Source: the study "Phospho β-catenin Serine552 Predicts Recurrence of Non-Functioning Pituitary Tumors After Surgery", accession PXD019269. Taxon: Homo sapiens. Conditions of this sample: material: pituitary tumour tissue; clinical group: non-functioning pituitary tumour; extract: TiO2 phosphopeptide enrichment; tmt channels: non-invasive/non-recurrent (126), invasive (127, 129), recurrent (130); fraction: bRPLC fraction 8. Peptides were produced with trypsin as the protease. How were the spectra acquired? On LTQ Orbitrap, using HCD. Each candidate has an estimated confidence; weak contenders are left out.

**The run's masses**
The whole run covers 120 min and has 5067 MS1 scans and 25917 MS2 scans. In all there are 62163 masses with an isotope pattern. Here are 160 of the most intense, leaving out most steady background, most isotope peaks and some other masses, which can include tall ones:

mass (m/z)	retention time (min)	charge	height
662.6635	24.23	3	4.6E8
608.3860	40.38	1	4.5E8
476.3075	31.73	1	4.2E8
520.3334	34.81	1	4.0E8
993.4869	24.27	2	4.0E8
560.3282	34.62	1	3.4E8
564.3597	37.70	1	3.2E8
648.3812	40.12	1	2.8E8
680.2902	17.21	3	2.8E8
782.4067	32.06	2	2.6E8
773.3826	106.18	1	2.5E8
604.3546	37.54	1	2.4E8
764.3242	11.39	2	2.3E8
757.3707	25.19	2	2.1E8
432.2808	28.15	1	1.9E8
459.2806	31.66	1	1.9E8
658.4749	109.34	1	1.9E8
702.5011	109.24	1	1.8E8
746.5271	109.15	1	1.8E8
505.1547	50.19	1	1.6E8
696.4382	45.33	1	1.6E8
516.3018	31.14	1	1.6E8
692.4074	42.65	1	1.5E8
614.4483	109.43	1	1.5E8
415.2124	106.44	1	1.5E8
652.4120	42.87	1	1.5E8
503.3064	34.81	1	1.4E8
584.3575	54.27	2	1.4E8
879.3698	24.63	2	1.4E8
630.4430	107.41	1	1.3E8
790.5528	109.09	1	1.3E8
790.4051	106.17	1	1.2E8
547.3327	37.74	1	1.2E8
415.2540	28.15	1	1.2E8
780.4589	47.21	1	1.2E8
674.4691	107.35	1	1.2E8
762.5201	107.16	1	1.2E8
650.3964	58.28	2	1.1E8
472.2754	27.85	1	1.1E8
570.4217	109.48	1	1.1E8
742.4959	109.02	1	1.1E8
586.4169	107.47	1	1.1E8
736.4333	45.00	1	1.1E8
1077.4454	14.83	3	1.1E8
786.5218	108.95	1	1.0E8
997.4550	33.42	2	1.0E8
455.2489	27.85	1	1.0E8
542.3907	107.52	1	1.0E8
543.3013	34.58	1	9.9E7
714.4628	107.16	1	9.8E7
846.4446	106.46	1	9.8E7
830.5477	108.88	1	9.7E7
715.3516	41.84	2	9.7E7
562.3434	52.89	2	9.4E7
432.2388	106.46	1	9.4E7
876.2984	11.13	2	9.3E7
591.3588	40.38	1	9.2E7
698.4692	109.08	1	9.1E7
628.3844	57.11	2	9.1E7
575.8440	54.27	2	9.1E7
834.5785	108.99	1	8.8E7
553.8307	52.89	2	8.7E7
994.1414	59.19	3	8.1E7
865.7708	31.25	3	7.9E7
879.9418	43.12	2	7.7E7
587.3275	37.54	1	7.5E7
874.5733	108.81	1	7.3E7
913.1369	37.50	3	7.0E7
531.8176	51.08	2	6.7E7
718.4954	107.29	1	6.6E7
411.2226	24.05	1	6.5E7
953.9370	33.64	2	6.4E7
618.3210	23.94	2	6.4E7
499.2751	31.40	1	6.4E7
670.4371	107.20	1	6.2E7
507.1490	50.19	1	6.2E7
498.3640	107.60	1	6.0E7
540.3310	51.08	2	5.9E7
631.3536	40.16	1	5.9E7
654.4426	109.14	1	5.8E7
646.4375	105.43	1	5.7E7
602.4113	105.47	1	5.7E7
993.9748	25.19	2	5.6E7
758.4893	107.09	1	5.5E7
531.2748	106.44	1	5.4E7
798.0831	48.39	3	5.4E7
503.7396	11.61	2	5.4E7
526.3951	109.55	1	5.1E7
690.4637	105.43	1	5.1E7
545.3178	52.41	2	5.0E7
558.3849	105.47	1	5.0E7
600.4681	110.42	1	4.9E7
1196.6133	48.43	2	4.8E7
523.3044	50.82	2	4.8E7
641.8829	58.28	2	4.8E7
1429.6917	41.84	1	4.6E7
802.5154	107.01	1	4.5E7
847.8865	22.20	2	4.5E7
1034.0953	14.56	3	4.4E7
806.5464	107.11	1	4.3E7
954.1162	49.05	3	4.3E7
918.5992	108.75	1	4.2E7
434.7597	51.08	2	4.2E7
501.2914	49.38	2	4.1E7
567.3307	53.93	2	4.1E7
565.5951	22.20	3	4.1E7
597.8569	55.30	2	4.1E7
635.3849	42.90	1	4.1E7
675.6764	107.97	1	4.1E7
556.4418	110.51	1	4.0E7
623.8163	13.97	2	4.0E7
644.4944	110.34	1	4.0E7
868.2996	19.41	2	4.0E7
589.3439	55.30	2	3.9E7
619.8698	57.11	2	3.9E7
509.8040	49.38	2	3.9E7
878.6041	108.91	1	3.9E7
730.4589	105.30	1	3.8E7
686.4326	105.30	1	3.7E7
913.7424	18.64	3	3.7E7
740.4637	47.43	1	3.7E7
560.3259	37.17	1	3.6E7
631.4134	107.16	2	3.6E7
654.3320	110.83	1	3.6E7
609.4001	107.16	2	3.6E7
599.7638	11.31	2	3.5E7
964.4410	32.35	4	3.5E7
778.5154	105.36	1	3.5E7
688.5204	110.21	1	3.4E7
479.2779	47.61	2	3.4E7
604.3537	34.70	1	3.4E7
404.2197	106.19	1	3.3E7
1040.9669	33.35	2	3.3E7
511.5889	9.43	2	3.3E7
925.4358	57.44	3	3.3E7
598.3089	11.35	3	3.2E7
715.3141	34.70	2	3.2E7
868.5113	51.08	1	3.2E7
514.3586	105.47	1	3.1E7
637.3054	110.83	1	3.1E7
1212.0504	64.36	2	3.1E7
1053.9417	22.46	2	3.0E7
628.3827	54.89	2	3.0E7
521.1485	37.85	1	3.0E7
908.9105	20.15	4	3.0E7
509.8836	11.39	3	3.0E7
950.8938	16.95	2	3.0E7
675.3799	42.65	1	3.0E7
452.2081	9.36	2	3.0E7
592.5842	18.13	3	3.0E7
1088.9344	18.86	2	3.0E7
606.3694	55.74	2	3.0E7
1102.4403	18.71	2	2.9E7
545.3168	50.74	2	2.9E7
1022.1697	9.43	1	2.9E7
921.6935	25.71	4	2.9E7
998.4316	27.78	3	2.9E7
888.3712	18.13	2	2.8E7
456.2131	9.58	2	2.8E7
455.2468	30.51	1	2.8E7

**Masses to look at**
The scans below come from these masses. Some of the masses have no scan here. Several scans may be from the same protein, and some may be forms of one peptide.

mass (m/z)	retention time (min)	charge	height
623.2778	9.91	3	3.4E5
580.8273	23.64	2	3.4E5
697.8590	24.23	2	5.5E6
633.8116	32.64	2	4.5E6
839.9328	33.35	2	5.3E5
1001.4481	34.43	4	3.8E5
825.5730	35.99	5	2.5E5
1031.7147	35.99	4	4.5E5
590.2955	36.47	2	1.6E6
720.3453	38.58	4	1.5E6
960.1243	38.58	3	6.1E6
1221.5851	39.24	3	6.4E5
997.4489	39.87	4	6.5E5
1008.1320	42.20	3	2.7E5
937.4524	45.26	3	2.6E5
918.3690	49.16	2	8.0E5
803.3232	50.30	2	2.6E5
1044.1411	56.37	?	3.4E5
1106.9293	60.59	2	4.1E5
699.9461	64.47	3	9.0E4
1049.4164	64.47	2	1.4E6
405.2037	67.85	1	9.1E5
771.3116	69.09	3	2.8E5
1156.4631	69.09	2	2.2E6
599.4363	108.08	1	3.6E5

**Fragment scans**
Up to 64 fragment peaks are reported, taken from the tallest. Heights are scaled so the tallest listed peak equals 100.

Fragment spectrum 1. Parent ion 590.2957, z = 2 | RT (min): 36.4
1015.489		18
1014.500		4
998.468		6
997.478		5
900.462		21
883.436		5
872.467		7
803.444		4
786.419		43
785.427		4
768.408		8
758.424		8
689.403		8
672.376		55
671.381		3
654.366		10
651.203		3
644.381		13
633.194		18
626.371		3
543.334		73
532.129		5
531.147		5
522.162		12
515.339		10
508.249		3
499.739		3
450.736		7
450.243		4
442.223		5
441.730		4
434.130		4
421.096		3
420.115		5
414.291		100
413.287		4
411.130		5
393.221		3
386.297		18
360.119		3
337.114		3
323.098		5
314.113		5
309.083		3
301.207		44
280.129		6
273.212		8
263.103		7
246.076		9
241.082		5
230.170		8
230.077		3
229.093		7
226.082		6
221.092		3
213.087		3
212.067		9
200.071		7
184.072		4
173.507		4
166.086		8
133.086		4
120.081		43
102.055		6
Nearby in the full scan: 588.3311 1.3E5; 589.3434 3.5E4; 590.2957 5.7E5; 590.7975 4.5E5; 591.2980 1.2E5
Matches: {"(+229.16)-AIEENNNF": "moderate, 70%", "(+229.16)-ALEENNNF": "very weak, 25%"}
Source protein: Stathmin (STMN1, P16949) (or a close relative)
Fragment matches, assuming the first: [(414.291, "b2"), (543.334, "b3"), (672.376, "b4"), (301.207, "b1"), (786.419, "b5"), (120.081, "immonium F"), (900.462, "b6"), (386.297, "a2"), (644.381, "a4"), (515.339, "a3"), (654.366, "b4-H2O"), (166.086, "y1"), (758.424, "a5"), (230.170, "cleaved tag"), (273.212, "a1"), (768.408, "b5-H2O"), (872.467, "a6"), (229.093, "NN internal"), (263.103, "y2-NH3"), (102.055, "immonium E"), (280.129, "y2"), (883.436, "b6-NH3"), (997.478, "b7-NH3"), (1014.500, "b7")]

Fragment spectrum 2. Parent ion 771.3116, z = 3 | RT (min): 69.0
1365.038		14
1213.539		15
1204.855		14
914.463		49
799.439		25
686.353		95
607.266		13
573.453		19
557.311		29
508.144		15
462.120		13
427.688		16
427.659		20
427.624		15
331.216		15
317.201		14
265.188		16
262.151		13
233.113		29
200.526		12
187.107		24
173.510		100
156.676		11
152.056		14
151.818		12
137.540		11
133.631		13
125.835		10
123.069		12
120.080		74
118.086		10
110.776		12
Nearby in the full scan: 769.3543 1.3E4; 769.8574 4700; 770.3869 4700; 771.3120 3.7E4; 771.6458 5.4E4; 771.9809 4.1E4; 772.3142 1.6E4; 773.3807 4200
Matches: {"(+229.16)-TPEELDDS(+79.97)DFETEDFDV": "strong, 95%"}
Source protein: Catenin alpha-1 (CTNNA1, P35221)
Fragment matches: [(686.353, "b4"), (120.080, "immonium F"), (914.463, "b6"), (233.113, "y2"), (557.311, "b3"), (799.439, "b5"), (1213.539, "b9-H3PO4"), (331.216, "b1"), (118.086, "y1")]

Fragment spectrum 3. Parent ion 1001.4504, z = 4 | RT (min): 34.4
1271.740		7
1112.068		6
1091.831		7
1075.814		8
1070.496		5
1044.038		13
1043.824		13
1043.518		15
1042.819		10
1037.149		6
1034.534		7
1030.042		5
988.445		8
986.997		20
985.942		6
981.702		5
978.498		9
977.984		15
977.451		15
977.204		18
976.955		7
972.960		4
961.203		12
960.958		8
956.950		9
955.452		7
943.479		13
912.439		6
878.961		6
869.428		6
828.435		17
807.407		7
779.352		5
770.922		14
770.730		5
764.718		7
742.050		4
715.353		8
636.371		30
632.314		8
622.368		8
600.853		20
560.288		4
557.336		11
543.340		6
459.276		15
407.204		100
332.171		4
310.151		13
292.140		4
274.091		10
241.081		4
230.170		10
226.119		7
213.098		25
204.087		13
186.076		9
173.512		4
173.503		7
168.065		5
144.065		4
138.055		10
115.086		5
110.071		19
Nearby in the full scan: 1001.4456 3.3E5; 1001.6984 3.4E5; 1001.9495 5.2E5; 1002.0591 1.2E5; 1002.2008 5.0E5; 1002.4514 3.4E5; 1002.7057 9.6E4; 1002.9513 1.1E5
Matches: {"(+229.16)-GSGEK(+229.16)PVSAPGDDTESLHS(+79.97)QGEEEFDM(+15.99)PQPPHG": "moderate, 80%", "(+229.16)-GSGEK(+229.16)PVSAPGDDTES(+79.97)LHSQGEEEFDM(+15.99)PQPPHG": "very weak, 15%"}
Source protein: TP53-binding protein 1 (TP53BP1, Q12888)
Fragment matches, assuming the first: [(407.204, "y4"), (636.371, "b9^2+"), (213.098, "y2"), (986.997, "b16^2+"), (600.853, "b8^2+"), (110.071, "immonium H"), (977.204, "p-H3PO4^4+ isotope"), (828.435, "b13^2+"), (459.276, "b5^2+"), (977.984, "b16-H2O^2+"), (977.451, "y9-CH4SO"), (770.922, "b12^2+"), (943.479, "b15^2+"), (310.151, "y3"), (557.336, "b7^2+"), (230.170, "cleaved tag"), (715.353, "y7-CH4SO"), (632.314, "y6"), (1034.534, "b17-H2O^2+"), (1271.740, "b9"), (226.119, "PQ internal"), (976.955, "p-H3PO4^4+"), (1112.068, "b18^2+"), (878.961, "b14^2+"), (779.352, "y7"), (332.171, "PPH internal"), (292.140, "y3-H2O"), (560.288, "b4")]

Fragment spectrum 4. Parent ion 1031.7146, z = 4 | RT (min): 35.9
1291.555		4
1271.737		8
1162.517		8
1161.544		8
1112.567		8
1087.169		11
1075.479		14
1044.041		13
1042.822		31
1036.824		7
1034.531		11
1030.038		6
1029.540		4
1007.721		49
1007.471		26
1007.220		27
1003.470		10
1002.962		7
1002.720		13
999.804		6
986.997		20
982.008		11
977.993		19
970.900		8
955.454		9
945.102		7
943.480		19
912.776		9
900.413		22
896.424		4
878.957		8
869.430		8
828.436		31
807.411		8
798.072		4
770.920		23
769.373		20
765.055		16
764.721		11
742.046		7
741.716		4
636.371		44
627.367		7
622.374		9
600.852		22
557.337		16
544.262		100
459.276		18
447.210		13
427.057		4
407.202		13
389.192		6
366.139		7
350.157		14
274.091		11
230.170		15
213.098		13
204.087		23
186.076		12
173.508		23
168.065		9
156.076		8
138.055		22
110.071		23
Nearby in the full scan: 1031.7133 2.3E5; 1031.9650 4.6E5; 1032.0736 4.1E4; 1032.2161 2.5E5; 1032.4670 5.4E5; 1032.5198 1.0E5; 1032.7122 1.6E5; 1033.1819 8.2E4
Matches: {"(+229.16)-GSGEK(+229.16)PVSAPGDDTESLHS(+79.97)QGEEEFDMPQPPHGH": "moderate, 70%", "(+229.16)-GSGEK(+229.16)PVSAPGDDTES(+79.97)LHSQGEEEFDMPQPPHGH": "very weak, 30%"}
Source protein: TP53-binding protein 1 (TP53BP1, Q12888)
Fragment matches, assuming the first: [(544.262, "y5"), (1007.721, "p-H3PO4^4+ 2nd isotope"), (636.371, "b9^2+"), (828.436, "b13^2+"), (1007.220, "p-H3PO4^4+"), (1007.471, "p-H3PO4^4+ isotope"), (110.071, "immonium H"), (770.920, "b12^2+"), (900.413, "y8"), (600.852, "b8^2+"), (769.373, "y7"), (986.997, "b16^2+"), (977.993, "b16-H2O^2+"), (943.480, "b15^2+"), (459.276, "b5^2+"), (557.337, "b7^2+"), (230.170, "cleaved tag"), (1075.479, "b26^3+"), (350.157, "y3"), (213.098, "y2"), (447.210, "y4"), (1034.531, "b17-H2O^2+"), (878.957, "b14^2+"), (970.900, "y17-H3PO4^2+"), (156.076, "y1"), (1162.517, "y10"), (1271.737, "b9"), (742.046, "b18^3+ isotope"), (945.102, "b23^3+"), (627.367, "b9-H2O^2+"), (389.192, "PPHG internal"), (741.716, "b18^3+"), (1291.555, "y11")]

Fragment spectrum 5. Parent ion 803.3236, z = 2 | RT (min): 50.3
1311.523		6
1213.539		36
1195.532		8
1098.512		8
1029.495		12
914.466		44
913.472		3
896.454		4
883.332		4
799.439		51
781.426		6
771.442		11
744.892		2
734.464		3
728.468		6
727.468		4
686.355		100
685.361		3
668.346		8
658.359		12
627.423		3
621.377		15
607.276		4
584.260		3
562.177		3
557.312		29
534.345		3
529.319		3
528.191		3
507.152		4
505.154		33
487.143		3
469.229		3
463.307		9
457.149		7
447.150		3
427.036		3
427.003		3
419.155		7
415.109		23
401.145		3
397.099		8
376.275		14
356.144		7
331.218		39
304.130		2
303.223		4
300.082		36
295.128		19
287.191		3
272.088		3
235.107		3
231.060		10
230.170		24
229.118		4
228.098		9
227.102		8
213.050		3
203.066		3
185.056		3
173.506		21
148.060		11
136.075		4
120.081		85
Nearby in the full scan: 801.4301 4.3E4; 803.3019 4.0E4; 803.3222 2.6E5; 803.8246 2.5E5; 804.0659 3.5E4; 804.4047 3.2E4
Compared with scan 2, the neutral mass is about 706.28 Da lighter. Shared peaks include that scan's b1, b3, b4, b5 and b6.
Matches: {"(+229.16)-TPEELDDS(+79.97)DFE": "very strong, 99%"}
Source protein: Catenin alpha-1 (CTNNA1, P35221)
Fragment matches: [(686.355, "b4"), (120.081, "immonium F"), (799.439, "b5"), (914.466, "b6"), (331.218, "b1"), (1213.539, "b9-H3PO4"), (557.312, "b3"), (230.170, "cleaved tag"), (295.128, "y2"), (658.359, "a4"), (1029.495, "b7"), (148.060, "y1"), (771.442, "a5"), (231.060, "DD internal"), (1098.512, "b8-H3PO4"), (668.346, "b4-H2O"), (227.102, "PE internal"), (356.144, "PEE internal"), (1311.523, "b9"), (781.426, "b5-H2O"), (229.118, "LD internal"), (303.223, "a1"), (896.454, "b6-H2O"), (529.319, "a3"), (203.066, "DD-CO internal"), (469.229, "PEEL internal")]

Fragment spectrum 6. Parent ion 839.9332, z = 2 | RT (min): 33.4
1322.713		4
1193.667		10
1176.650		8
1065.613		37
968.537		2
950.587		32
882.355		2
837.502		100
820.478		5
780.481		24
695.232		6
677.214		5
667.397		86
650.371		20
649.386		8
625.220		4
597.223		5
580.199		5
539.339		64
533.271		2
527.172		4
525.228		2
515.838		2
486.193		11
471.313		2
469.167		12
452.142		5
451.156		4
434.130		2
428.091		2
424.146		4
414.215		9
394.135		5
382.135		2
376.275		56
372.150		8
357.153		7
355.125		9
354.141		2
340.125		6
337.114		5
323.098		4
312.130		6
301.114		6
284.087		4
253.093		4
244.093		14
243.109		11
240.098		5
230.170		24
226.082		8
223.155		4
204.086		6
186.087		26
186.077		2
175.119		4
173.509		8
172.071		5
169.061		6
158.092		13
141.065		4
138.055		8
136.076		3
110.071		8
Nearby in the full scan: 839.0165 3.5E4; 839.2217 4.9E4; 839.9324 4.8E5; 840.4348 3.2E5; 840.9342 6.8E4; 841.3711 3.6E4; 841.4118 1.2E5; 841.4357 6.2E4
Matches: {"NAGNEQDLGIQYK(+229.16)": "very strong, 99%"}
Source protein: Catenin alpha-1 (CTNNA1, P35221)
Fragment matches: [(837.502, "y5"), (667.397, "y3"), (539.339, "y2"), (376.275, "y1"), (1065.613, "y7"), (950.587, "y6"), (186.087, "b2"), (780.481, "y4"), (230.170, "cleaved tag"), (650.371, "y3-NH3"), (244.093, "NE internal"), (158.092, "a2"), (469.167, "b5-NH3"), (486.193, "b5"), (243.109, "b3"), (1193.667, "y8"), (649.386, "y3-H2O"), (226.082, "b3-NH3"), (1176.650, "y8-NH3"), (372.150, "NEQ internal"), (357.153, "b4"), (340.125, "b4-NH3"), (301.114, "GNE internal"), (169.061, "b2-NH3"), (172.071, "GN internal"), (820.478, "y5-NH3"), (597.223, "b6-NH3"), (1322.713, "y9"), (136.076, "immonium Y"), (354.141, "NEQ-H2O internal"), (882.355, "b9-NH3")]

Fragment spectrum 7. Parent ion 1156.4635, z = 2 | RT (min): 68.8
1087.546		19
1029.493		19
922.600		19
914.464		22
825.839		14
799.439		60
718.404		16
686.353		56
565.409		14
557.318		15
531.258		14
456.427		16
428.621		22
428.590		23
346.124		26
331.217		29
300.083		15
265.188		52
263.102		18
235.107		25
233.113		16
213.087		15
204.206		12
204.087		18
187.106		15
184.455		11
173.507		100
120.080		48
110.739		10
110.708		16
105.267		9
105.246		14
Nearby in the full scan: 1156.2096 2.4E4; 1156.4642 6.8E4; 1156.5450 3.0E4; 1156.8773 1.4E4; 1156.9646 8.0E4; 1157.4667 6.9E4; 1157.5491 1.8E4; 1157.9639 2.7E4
Same neutral mass as scan 2, at another charge and at about the same time. Recurring here: scan 2's b1, b3, b4, b5, b6 and y2.
Matches: {"(+229.16)-TPEELDDS(+79.97)DFETEDFDV": "weak, 55%", "(+229.16)-TPEELDDSDFET(+79.97)EDFDV": "very weak, 35%"}
Source protein: Catenin alpha-1 (CTNNA1, P35221)
Fragment matches, assuming the first: [(799.439, "b5"), (686.353, "b4"), (120.080, "immonium F"), (331.217, "b1"), (346.124, "TED internal"), (914.464, "b6"), (1029.493, "b7"), (233.113, "y2"), (557.318, "b3")]

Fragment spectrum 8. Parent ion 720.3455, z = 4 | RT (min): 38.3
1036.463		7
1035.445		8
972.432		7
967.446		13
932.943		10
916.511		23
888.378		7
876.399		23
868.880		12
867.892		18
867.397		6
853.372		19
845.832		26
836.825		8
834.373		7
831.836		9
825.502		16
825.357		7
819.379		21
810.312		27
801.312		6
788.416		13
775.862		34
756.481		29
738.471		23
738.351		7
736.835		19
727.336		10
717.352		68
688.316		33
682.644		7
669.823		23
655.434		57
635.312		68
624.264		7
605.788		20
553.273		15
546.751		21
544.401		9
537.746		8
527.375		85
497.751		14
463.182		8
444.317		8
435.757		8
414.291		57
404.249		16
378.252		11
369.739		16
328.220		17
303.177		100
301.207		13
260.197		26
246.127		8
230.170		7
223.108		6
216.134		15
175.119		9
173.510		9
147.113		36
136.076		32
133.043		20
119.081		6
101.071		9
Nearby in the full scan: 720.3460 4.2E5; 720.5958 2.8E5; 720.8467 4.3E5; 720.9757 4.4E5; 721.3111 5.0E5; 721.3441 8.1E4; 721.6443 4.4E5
Matches: {"(+229.16)-ALIQTC(+57.02)LNSPDS(+79.97)PPRSDPTTDQR": "very strong, 98%"}
Source protein: Serum response factor (SRF, P11831)
Fragment matches: [(303.177, "y2"), (527.375, "b3"), (635.312, "y11^2+"), (717.352, "y6"), (655.434, "b4"), (414.291, "b2"), (775.862, "y14-H3PO4^2+"), (756.481, "b5"), (738.471, "b5-H2O"), (876.399, "y16-H3PO4^2+"), (669.823, "y12-H3PO4^2+"), (916.511, "b6"), (819.379, "y15-H3PO4^2+"), (133.043, "immonium C(cam)"), (553.273, "PPRSD internal"), (301.207, "b1"), (727.336, "y13-H3PO4^2+"), (932.943, "y17-H3PO4^2+"), (101.071, "immonium Q"), (175.119, "y1"), (230.170, "cleaved tag")]

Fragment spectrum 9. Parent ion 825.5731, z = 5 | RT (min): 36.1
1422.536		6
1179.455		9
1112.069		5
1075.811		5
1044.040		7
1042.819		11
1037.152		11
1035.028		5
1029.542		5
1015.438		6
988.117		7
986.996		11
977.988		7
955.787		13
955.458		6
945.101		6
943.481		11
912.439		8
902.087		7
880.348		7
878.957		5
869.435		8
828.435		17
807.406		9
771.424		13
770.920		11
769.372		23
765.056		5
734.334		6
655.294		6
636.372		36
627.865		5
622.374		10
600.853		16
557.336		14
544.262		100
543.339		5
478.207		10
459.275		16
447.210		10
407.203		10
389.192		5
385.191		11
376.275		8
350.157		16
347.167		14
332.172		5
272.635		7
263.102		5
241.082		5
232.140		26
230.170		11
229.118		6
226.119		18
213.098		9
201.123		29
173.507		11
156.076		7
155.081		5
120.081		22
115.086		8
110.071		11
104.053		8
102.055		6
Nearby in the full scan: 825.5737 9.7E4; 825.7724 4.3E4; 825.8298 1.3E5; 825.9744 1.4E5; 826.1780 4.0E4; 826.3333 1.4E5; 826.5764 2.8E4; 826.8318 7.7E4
Matches: {"(+229.16)-GSGEK(+229.16)PVSAPGDDTESLHS(+79.97)QGEEEFDMPQPPHGH": "strong, 85%", "(+229.16)-GSGEK(+229.16)PVSAPGDDTES(+79.97)LHSQGEEEFDMPQPPHGH": "very weak, 15%"}
Source protein: TP53-binding protein 1 (TP53BP1, Q12888)
Fragment matches, assuming the first: [(544.262, "y5"), (636.372, "b9^2+"), (201.123, "SL internal"), (769.372, "y7"), (120.081, "immonium F"), (226.119, "PQ internal"), (828.435, "b13^2+"), (600.853, "b8^2+"), (459.275, "b5^2+"), (350.157, "y3"), (557.336, "b7^2+"), (771.424, "b12^2+ isotope"), (943.481, "b15^2+"), (230.170, "cleaved tag"), (110.071, "immonium H"), (770.920, "b12^2+"), (385.191, "y7^2+"), (986.996, "b16^2+"), (447.210, "y4"), (213.098, "y2"), (104.053, "immonium M"), (977.988, "b16-H2O^2+"), (272.635, "y5^2+"), (988.117, "b24^3+"), (156.076, "y1"), (902.087, "b22^3+"), (1015.438, "y9"), (945.101, "b23^3+"), (102.055, "immonium E"), (655.294, "y6-NH3"), (1112.069, "b18^2+"), (263.102, "FD internal"), (332.172, "PPH internal"), (878.957, "b14^2+"), (389.192, "PPHG internal"), (155.081, "PG internal"), (1035.028, "b17-NH3^2+")]

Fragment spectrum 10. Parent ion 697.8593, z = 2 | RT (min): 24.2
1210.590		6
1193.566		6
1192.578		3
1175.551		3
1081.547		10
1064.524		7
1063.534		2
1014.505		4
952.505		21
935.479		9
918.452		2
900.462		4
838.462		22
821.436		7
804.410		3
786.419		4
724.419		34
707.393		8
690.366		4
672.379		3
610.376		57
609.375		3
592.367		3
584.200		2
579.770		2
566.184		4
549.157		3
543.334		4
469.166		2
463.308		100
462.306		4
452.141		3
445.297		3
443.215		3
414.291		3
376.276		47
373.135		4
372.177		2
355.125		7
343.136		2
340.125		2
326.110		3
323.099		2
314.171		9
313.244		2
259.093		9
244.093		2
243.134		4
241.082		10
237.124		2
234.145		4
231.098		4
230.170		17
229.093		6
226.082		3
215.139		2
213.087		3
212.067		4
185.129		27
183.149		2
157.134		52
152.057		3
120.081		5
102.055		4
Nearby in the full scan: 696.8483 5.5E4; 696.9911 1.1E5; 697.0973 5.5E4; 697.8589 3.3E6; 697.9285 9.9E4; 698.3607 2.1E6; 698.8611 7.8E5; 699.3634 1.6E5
Matches: {"AIEENNNFSK(+229.16)": "moderate, 70%", "ALEENNNFSK(+229.16)": "very weak, 25%"}
Source protein: Stathmin (STMN1, P16949) (or a close relative)
Fragment matches, assuming the first: [(463.308, "y2"), (610.376, "y3"), (157.134, "a2"), (376.276, "y1"), (724.419, "y4"), (185.129, "b2"), (838.462, "y5"), (952.505, "y6"), (230.170, "cleaved tag"), (241.082, "EE-H2O internal"), (1081.547, "y7"), (259.093, "EE internal"), (314.171, "b3"), (935.479, "y6-NH3"), (707.393, "y4-NH3"), (821.436, "y5-NH3"), (1064.524, "y7-NH3"), (355.125, "EEN-H2O internal"), (1210.590, "y8"), (229.093, "NN internal"), (1193.566, "y8-NH3"), (120.081, "immonium F"), (102.055, "immonium E"), (243.134, "IE internal"), (231.098, "EE-CO internal"), (373.135, "EEN internal"), (226.082, "EN-H2O internal"), (445.297, "y2-H2O"), (592.367, "y3-H2O"), (1192.578, "y8-H2O"), (443.215, "b4"), (372.177, "IEE internal"), (1063.534, "y7-H2O"), (215.139, "IE-CO internal"), (244.093, "EN internal"), (343.136, "NNN internal")]

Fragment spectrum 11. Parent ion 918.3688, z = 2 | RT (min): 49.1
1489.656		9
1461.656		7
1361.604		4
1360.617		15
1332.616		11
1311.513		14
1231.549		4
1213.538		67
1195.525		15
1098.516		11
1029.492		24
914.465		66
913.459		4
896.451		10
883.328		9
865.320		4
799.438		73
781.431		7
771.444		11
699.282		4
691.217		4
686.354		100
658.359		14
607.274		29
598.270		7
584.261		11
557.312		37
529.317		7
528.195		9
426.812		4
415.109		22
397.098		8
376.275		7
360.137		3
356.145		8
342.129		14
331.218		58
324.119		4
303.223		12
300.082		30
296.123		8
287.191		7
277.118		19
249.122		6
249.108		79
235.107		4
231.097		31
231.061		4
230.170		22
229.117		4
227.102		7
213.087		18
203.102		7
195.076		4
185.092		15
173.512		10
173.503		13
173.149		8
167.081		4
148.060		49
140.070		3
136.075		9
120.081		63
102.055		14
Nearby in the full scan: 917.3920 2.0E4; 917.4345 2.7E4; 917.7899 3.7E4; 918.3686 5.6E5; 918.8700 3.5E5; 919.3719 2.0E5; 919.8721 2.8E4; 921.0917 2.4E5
Relative to scan 5, this peptide measures about 230.09 Da heavier. Recurring here: that scan's b1, b3, b4, b5, b6, b7, b9 and y1.
Matches: {"(+229.16)-TPEELDDS(+79.97)DFETE": "very strong, 99%"}
Source protein: Catenin alpha-1 (CTNNA1, P35221)
Fragment matches: [(686.354, "b4"), (249.108, "y2"), (799.438, "b5"), (1213.538, "b9-H3PO4"), (914.465, "b6"), (120.081, "immonium F"), (331.218, "b1"), (148.060, "y1"), (557.312, "b3"), (231.097, "y2-H2O"), (1029.492, "b7"), (230.170, "cleaved tag"), (277.118, "FE internal"), (1360.617, "b10-H3PO4"), (658.359, "a4"), (102.055, "immonium E"), (1311.513, "b9"), (303.223, "a1"), (771.444, "a5"), (1098.516, "b8-H3PO4"), (896.451, "b6-H2O"), (1489.656, "b11-H3PO4"), (356.145, "PEE internal"), (781.431, "b5-H2O"), (529.317, "a3"), (227.102, "PE internal"), (249.122, "FE-CO internal"), (229.117, "LD internal"), (231.061, "DD internal"), (699.282, "PEELDD internal"), (360.137, "y3-H2O")]

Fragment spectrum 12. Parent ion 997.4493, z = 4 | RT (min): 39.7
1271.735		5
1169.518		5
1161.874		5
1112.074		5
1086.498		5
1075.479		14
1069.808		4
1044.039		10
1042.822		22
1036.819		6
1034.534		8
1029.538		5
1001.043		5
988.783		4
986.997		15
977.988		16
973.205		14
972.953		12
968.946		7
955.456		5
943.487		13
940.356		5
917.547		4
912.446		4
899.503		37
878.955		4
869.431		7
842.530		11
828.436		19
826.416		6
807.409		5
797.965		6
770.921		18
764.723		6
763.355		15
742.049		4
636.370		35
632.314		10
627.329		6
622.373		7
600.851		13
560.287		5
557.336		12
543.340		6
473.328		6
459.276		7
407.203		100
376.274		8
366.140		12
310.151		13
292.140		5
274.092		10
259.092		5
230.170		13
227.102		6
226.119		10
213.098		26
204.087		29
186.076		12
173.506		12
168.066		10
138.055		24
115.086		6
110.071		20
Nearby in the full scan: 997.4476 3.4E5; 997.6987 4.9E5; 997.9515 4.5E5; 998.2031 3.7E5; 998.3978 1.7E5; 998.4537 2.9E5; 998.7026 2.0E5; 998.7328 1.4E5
Against scan 9, this peptide measures about 137.06 Da lighter. Shared peaks include scan 9's b8^2+, b9^2+, b12^2+, b13^2+, b14^2+, b15^2+, b16^2+ and b18^2+. Moved by the same mass: that scan's y3 to 213.098 (y2 here), y4 to 310.151 (y3 here), y5 to 407.203 (y4 here), y7 to 632.314 (y6 here).
Matches: {"(+229.16)-GSGEK(+229.16)PVSAPGDDTESLHS(+79.97)QGEEEFDMPQPPHG": "moderate, 65%", "(+229.16)-GSGEK(+229.16)PVSAPGDDTES(+79.97)LHSQGEEEFDMPQPPHG": "very weak, 35%"}
Source protein: TP53-binding protein 1 (TP53BP1, Q12888)
Fragment matches, assuming the first: [(407.203, "y4"), (636.370, "b9^2+"), (213.098, "y2"), (110.071, "immonium H"), (828.436, "b13^2+"), (770.921, "b12^2+"), (977.988, "b16-H2O^2+"), (986.997, "b16^2+"), (763.355, "y7"), (973.205, "p-H3PO4^4+ isotope"), (1075.479, "b26^3+"), (230.170, "cleaved tag"), (600.851, "b8^2+"), (310.151, "y3"), (943.487, "b15^2+"), (972.953, "p-H3PO4^4+"), (557.336, "b7^2+"), (226.119, "PQ internal"), (632.314, "y6"), (1034.534, "b17-H2O^2+"), (459.276, "b5^2+"), (292.140, "y3-H2O"), (560.287, "b4"), (1112.074, "b18^2+"), (259.092, "EE internal"), (1271.735, "b9"), (878.955, "b14^2+"), (917.547, "b5")]

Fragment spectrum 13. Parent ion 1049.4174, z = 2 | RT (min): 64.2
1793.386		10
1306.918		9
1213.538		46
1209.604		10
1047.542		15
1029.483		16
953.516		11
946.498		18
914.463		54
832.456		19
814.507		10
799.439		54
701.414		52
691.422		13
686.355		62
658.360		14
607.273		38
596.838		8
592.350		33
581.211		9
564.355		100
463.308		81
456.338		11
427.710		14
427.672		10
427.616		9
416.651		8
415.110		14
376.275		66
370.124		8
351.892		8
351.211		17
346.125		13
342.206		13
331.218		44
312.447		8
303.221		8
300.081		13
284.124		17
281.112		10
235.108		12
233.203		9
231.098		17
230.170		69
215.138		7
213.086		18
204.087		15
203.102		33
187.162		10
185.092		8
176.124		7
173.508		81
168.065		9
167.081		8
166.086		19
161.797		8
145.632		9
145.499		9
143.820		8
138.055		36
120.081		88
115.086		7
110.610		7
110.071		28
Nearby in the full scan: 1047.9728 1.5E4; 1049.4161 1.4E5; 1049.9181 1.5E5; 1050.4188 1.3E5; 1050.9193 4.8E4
Relative to scan 2, the neutral mass is about 214.09 Da lighter. The peaks in common include scan 2's b1, b4, b5 and b6.
Matches: {"(+229.16)-TPEELDDS(+79.97)DFETEDF": "very strong, 98%"}
Source protein: Catenin alpha-1 (CTNNA1, P35221)
Fragment matches: [(120.081, "immonium F"), (230.170, "cleaved tag"), (686.355, "b4"), (799.439, "b5"), (914.463, "b6"), (1213.538, "b9-H3PO4"), (331.218, "b1"), (166.086, "y1"), (1029.483, "b7"), (658.360, "a4"), (346.125, "TED internal"), (281.112, "y2"), (303.221, "a1")]

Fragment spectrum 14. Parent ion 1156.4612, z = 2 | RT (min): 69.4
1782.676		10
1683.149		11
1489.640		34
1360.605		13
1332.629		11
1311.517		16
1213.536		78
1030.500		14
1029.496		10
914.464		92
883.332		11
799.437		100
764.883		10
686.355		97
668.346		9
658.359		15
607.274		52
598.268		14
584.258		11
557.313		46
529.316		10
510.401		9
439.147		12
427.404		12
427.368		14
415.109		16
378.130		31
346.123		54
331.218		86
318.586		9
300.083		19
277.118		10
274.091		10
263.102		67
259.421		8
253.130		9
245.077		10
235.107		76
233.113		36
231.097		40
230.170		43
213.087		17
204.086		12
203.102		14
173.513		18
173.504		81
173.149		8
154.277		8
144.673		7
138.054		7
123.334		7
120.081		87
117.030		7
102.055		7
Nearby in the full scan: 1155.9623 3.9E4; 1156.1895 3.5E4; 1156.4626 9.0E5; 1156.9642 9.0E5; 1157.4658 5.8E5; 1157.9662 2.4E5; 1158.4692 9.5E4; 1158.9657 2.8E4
The same neutral mass as scan 2, in a different charge state and at about the same time. Recurring here: scan 2's b1, b3, b4, b5, b6 and y2.
Matches: {"(+229.16)-TPEELDDS(+79.97)DFETEDFDV": "very strong, 99%"}
Source protein: Catenin alpha-1 (CTNNA1, P35221)
Fragment matches: [(799.437, "b5"), (686.355, "b4"), (914.464, "b6"), (120.081, "immonium F"), (331.218, "b1"), (1213.536, "b9-H3PO4"), (235.107, "DF-CO internal"), (263.102, "DF internal"), (346.123, "TED internal"), (557.313, "b3"), (230.170, "cleaved tag"), (231.097, "ET internal"), (233.113, "y2"), (1489.640, "b11-H3PO4"), (378.130, "DFD internal"), (213.087, "ET-H2O internal"), (1311.517, "b9"), (658.359, "a4"), (203.102, "ET-CO internal"), (1360.605, "b10-H3PO4"), (584.258, "PEELD internal"), (529.316, "a3"), (277.118, "FE internal"), (245.077, "ED internal"), (1029.496, "b7"), (668.346, "b4-H2O"), (102.055, "immonium E")]

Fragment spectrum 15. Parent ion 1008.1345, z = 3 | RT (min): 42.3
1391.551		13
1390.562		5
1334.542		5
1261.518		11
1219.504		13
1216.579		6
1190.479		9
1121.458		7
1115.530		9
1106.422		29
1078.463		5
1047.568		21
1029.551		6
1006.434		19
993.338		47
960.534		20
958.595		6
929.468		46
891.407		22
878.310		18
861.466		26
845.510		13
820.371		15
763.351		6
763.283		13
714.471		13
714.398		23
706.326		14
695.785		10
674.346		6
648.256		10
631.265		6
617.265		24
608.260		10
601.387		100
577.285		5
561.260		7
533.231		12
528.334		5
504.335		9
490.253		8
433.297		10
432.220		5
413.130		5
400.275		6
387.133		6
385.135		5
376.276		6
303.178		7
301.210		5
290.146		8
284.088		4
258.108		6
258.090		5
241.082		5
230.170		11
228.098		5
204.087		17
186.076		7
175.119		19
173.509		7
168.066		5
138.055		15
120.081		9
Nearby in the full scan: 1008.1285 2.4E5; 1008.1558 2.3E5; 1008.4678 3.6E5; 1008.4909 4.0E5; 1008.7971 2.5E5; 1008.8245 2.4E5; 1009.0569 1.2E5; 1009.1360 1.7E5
Matches: {"(+229.16)-AVGAGEFVSPC(+57.02)ESGDNTGEPSALEEQR": "very strong, 99%"}
Source protein: TP53-binding protein 1 (TP53BP1, Q12888)
Fragment matches: [(929.468, "y8"), (861.466, "b7"), (714.398, "b6"), (1047.568, "b9"), (960.534, "b8"), (175.119, "y1"), (230.170, "cleaved tag"), (1115.530, "y10"), (120.081, "immonium F"), (303.178, "y2"), (561.260, "y4"), (674.346, "y5"), (400.275, "b2"), (258.108, "AGE internal"), (387.133, "PC(+57.02)E internal"), (1216.579, "y11"), (1029.551, "b9-H2O"), (432.220, "y3"), (301.210, "b1"), (528.334, "b4")]

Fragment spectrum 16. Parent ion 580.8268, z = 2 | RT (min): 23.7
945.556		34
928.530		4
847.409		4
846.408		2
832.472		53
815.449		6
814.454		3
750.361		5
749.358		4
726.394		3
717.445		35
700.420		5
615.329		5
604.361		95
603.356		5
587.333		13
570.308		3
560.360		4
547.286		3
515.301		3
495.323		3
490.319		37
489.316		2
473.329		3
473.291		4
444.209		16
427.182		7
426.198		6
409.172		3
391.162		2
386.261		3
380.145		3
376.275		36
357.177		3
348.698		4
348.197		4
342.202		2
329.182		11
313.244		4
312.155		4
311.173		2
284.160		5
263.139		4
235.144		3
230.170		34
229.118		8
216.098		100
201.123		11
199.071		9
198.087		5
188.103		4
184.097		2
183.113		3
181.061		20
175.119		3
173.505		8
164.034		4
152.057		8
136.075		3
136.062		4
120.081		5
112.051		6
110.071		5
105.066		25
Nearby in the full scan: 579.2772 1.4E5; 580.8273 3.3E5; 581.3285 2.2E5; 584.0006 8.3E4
Matches: {"SQLDINNK(+229.16)": "very strong, 99%"}
Source protein: Dynamin-1-like protein (DNM1L, O00429)
Fragment matches: [(216.098, "b2"), (604.361, "y3"), (832.472, "y5"), (490.319, "y2"), (376.275, "y1"), (717.445, "y4"), (945.556, "y6"), (230.170, "cleaved tag"), (444.209, "b4"), (587.333, "y3-NH3"), (329.182, "b3"), (201.123, "LD-CO internal"), (199.071, "b2-NH3"), (229.118, "LD internal"), (427.182, "b4-NH3"), (815.449, "y5-NH3"), (426.198, "b4-H2O"), (700.420, "y4-NH3"), (198.087, "b2-H2O"), (312.155, "b3-NH3"), (928.530, "y6-NH3"), (188.103, "a2"), (814.454, "y5-H2O"), (357.177, "QLD internal"), (311.173, "b3-H2O"), (342.202, "LDI internal")]

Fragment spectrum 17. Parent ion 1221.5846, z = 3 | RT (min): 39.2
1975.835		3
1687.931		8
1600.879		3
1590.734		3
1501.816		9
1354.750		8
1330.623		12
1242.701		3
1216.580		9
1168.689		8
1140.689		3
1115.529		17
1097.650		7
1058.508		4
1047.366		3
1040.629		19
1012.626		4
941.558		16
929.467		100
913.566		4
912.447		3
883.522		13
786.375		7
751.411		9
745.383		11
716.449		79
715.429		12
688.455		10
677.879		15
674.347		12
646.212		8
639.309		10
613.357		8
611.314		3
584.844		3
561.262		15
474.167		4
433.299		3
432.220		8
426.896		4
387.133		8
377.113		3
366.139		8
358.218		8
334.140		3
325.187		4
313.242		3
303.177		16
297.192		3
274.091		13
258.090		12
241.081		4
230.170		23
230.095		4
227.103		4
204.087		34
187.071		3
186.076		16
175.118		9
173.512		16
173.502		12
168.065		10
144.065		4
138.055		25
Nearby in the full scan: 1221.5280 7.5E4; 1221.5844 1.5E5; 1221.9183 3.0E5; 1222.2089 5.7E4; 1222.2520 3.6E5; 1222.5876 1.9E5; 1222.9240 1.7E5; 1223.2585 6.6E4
Relative to scan 15, this peptide measures about 640.35 Da heavier. Shared peaks include scan 15's y1, y2, y3, y4, y5, y8, y10 and y11. Shifted by that mass: scan 15's b1 to 941.558 (b8 here), b2 to 1040.629 (b9 here), b4 to 1168.689 (b11 here), b6 to 1354.750 (b13 here), b7 to 1501.816 (b14 here).
Matches: {"SATVK(+229.16)PGAVGAGEFVSPC(+57.02)ESGDNTGEPSALEEQR": "very strong, 99%"}
Source protein: TP53-binding protein 1 (TP53BP1, Q12888)
Fragment matches: [(929.467, "y8"), (716.449, "b5"), (230.170, "cleaved tag"), (1040.629, "b9"), (1115.529, "y10"), (941.558, "b8"), (303.177, "y2"), (561.262, "y4"), (677.879, "b13^2+"), (674.347, "y5"), (1330.623, "y12"), (258.090, "PC(+57.02) internal"), (745.383, "y6"), (688.455, "a5"), (1216.580, "y11"), (1501.816, "b14"), (751.411, "b14^2+"), (175.118, "y1"), (1354.750, "b13"), (646.212, "PC(+57.02)ESGD internal"), (1168.689, "b11"), (432.220, "y3"), (387.133, "PC(+57.02)E internal"), (1687.931, "b16"), (613.357, "b12^2+"), (1097.650, "b10"), (227.103, "EP internal"), (1058.508, "y9"), (474.167, "SPC(+57.02)E internal"), (230.095, "PC(+57.02)-CO internal"), (913.566, "a8"), (325.187, "PGAV internal"), (334.140, "GEF internal"), (187.071, "GE internal"), (1600.879, "b15"), (377.113, "C(+57.02)ES internal"), (1975.835, "y18"), (584.844, "b11^2+"), (1140.689, "a11"), (912.447, "y8-NH3")]

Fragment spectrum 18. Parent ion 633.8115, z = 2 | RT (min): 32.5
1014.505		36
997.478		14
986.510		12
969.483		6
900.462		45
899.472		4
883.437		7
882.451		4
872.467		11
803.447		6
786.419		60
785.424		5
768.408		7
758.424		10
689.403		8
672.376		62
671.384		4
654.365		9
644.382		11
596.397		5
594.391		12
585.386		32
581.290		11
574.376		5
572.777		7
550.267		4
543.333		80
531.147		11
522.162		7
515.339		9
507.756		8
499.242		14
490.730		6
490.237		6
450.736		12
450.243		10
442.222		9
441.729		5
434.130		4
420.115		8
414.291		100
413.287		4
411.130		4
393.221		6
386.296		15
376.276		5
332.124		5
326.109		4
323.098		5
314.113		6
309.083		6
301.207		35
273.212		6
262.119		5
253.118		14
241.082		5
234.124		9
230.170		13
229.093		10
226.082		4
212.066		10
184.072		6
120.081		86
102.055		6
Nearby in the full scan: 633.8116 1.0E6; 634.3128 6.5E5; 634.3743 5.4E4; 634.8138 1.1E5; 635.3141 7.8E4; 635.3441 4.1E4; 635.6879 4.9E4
Matches: {"(+229.16)-AIEENNNFS": "moderate, 70%", "(+229.16)-ALEENNNFS": "very weak, 25%"}
Source protein: Stathmin (STMN1, P16949) (or a close relative)
Fragment matches, assuming the first: [(414.291, "b2"), (120.081, "immonium F"), (543.333, "b3"), (672.376, "b4"), (786.419, "b5"), (900.462, "b6"), (1014.505, "b7"), (301.207, "b1"), (386.296, "a2"), (997.478, "b7-NH3"), (253.118, "y2"), (230.170, "cleaved tag"), (986.510, "a7"), (644.382, "a4"), (872.467, "a6"), (229.093, "NN internal"), (758.424, "a5"), (234.124, "NF-CO internal"), (654.365, "b4-H2O"), (515.339, "a3"), (768.408, "b5-H2O"), (883.437, "b6-NH3"), (273.212, "a1"), (102.055, "immonium E"), (262.119, "NF internal"), (882.451, "b6-H2O")]

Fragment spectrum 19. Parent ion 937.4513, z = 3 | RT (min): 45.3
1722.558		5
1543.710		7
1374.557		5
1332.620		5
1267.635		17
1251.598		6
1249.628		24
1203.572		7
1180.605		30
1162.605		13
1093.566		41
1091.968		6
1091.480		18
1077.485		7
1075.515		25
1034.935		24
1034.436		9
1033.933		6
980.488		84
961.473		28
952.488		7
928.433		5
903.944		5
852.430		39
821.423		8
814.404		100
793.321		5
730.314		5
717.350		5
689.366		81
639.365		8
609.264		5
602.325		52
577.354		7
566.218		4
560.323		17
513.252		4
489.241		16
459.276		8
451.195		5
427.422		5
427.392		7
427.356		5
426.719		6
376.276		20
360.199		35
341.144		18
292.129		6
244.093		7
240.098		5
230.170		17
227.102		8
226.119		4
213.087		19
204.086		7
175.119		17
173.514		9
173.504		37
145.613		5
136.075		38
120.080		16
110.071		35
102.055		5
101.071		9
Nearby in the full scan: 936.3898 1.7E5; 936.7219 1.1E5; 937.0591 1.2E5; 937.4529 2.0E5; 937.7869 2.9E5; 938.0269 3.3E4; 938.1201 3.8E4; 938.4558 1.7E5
Matches: {"(+229.16)-TQTEYQLSSPDQQNFPDLEGQR": "very strong, 99%"}
Source protein: Neuron-specific vesicular protein calcyon (CALY, Q9NYX4)
Fragment matches: [(814.404, "y7"), (980.488, "b6"), (689.366, "b4"), (602.325, "y5"), (1093.566, "b7"), (852.430, "b5"), (136.075, "immonium Y"), (360.199, "y3"), (1180.605, "b8"), (961.473, "y8"), (1075.515, "y9"), (1249.628, "b9-H2O"), (213.087, "PD internal"), (341.144, "PDQ internal"), (230.170, "cleaved tag"), (1267.635, "b9"), (175.119, "y1"), (560.323, "b3"), (489.241, "y4"), (120.080, "immonium F"), (101.071, "immonium Q"), (459.276, "b2"), (244.093, "DQ internal"), (1203.572, "y10"), (952.488, "a6"), (1543.710, "y13"), (292.129, "YQ internal"), (102.055, "immonium E"), (717.350, "y6"), (730.314, "PDQQNF internal")]

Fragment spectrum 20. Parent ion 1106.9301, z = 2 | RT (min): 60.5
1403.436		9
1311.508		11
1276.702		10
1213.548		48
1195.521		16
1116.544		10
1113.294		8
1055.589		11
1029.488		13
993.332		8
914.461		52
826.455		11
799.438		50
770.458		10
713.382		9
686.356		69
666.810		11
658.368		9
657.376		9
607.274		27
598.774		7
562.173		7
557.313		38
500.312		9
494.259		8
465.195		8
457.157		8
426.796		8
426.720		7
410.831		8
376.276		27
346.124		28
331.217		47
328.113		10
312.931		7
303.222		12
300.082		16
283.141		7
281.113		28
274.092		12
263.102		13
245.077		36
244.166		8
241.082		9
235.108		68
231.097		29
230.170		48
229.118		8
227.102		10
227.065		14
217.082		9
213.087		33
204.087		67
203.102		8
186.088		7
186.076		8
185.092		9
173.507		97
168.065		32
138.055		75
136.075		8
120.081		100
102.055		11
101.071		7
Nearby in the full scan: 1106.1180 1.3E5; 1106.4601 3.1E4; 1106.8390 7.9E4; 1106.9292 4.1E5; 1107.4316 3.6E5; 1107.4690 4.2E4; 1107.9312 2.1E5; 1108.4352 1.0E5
Relative to scan 14, this peptide measures about 99.06 Da lighter. Shared peaks include that scan's b1, b3, b4, b5, b6, b7 and b9.
Matches: {"(+229.16)-TPEELDDS(+79.97)DFETEDFD": "very strong, 99%"}
Source protein: Catenin alpha-1 (CTNNA1, P35221)
Fragment matches: [(120.081, "immonium F"), (686.356, "b4"), (914.461, "b6"), (799.438, "b5"), (1213.548, "b9-H3PO4"), (230.170, "cleaved tag"), (331.217, "b1"), (557.313, "b3"), (346.124, "TED internal"), (281.113, "y2"), (1029.488, "b7"), (263.102, "y2-H2O"), (303.222, "a1"), (102.055, "immonium E"), (1311.508, "b9"), (328.113, "TED-H2O internal")]

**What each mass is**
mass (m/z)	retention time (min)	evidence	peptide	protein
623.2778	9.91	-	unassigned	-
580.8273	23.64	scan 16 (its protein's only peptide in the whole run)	SQLDINNK(+229.16)	DNM1L (rests on one peptide)
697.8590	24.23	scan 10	AIEENNNFSK(+229.16) (I or L uncertain)	STMN1 (or a close relative)
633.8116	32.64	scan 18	(+229.16)-AIEENNNFS (I or L uncertain)	STMN1 (or a close relative)
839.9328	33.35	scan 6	NAGNEQDLGIQYK(+229.16)	CTNNA1
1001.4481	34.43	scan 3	(+229.16)-GSGEK(+229.16)PVSAPGDDTESLHS(+79.97)QGEEEFDM(+15.99)PQPPHG (site uncertain)	TP53BP1
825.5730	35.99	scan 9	(+229.16)-GSGEK(+229.16)PVSAPGDDTESLHS(+79.97)QGEEEFDMPQPPHGH (site uncertain)	TP53BP1
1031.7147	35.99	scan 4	(+229.16)-GSGEK(+229.16)PVSAPGDDTESLHS(+79.97)QGEEEFDMPQPPHGH (site uncertain)	TP53BP1
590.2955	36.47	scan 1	(+229.16)-AIEENNNF (I or L uncertain)	STMN1 (or a close relative)
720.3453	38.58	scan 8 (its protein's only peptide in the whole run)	(+229.16)-ALIQTC(+57.02)LNSPDS(+79.97)PPRSDPTTDQR	SRF (rests on one peptide)
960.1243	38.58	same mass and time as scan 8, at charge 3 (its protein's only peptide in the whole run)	(+229.16)-ALIQTC(+57.02)LNSPDS(+79.97)PPRSDPTTDQR	SRF (rests on one peptide)
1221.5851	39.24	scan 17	SATVK(+229.16)PGAVGAGEFVSPC(+57.02)ESGDNTGEPSALEEQR	TP53BP1
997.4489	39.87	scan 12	(+229.16)-GSGEK(+229.16)PVSAPGDDTESLHS(+79.97)QGEEEFDMPQPPHG (site uncertain)	TP53BP1
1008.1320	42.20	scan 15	(+229.16)-AVGAGEFVSPC(+57.02)ESGDNTGEPSALEEQR	TP53BP1
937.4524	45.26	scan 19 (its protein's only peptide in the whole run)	(+229.16)-TQTEYQLSSPDQQNFPDLEGQR	CALY (rests on one peptide)
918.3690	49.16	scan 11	(+229.16)-TPEELDDS(+79.97)DFETE	CTNNA1
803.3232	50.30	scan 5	(+229.16)-TPEELDDS(+79.97)DFE	CTNNA1
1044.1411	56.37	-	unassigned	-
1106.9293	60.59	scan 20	(+229.16)-TPEELDDS(+79.97)DFETEDFD	CTNNA1
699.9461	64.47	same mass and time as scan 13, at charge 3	(+229.16)-TPEELDDS(+79.97)DFETEDF	CTNNA1
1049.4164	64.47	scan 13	(+229.16)-TPEELDDS(+79.97)DFETEDF	CTNNA1
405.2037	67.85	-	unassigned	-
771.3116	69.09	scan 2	(+229.16)-TPEELDDS(+79.97)DFETEDFDV	CTNNA1
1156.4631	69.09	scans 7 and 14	(+229.16)-TPEELDDS(+79.97)DFETEDFDV	CTNNA1
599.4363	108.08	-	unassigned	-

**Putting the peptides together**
- Scans 1, 10 and 18: 3 peptides of Stathmin (STMN1, P16949). These scans cover residues 86-95 of its 149 residues. Each could also come from a close relative.
- Scans 2, 5, 6, 7, 11, 13, 14 and 20: 6 peptides of Catenin alpha-1 (CTNNA1, P35221). These scans cover residues 166-178 and 634-650 of its 906 residues.
- Scans 3, 4, 9, 12, 15 and 17: 4 peptides of TP53-binding protein 1 (TP53BP1, Q12888). These scans cover residues 1201-1234 and 1686-1719 of its 1972 residues.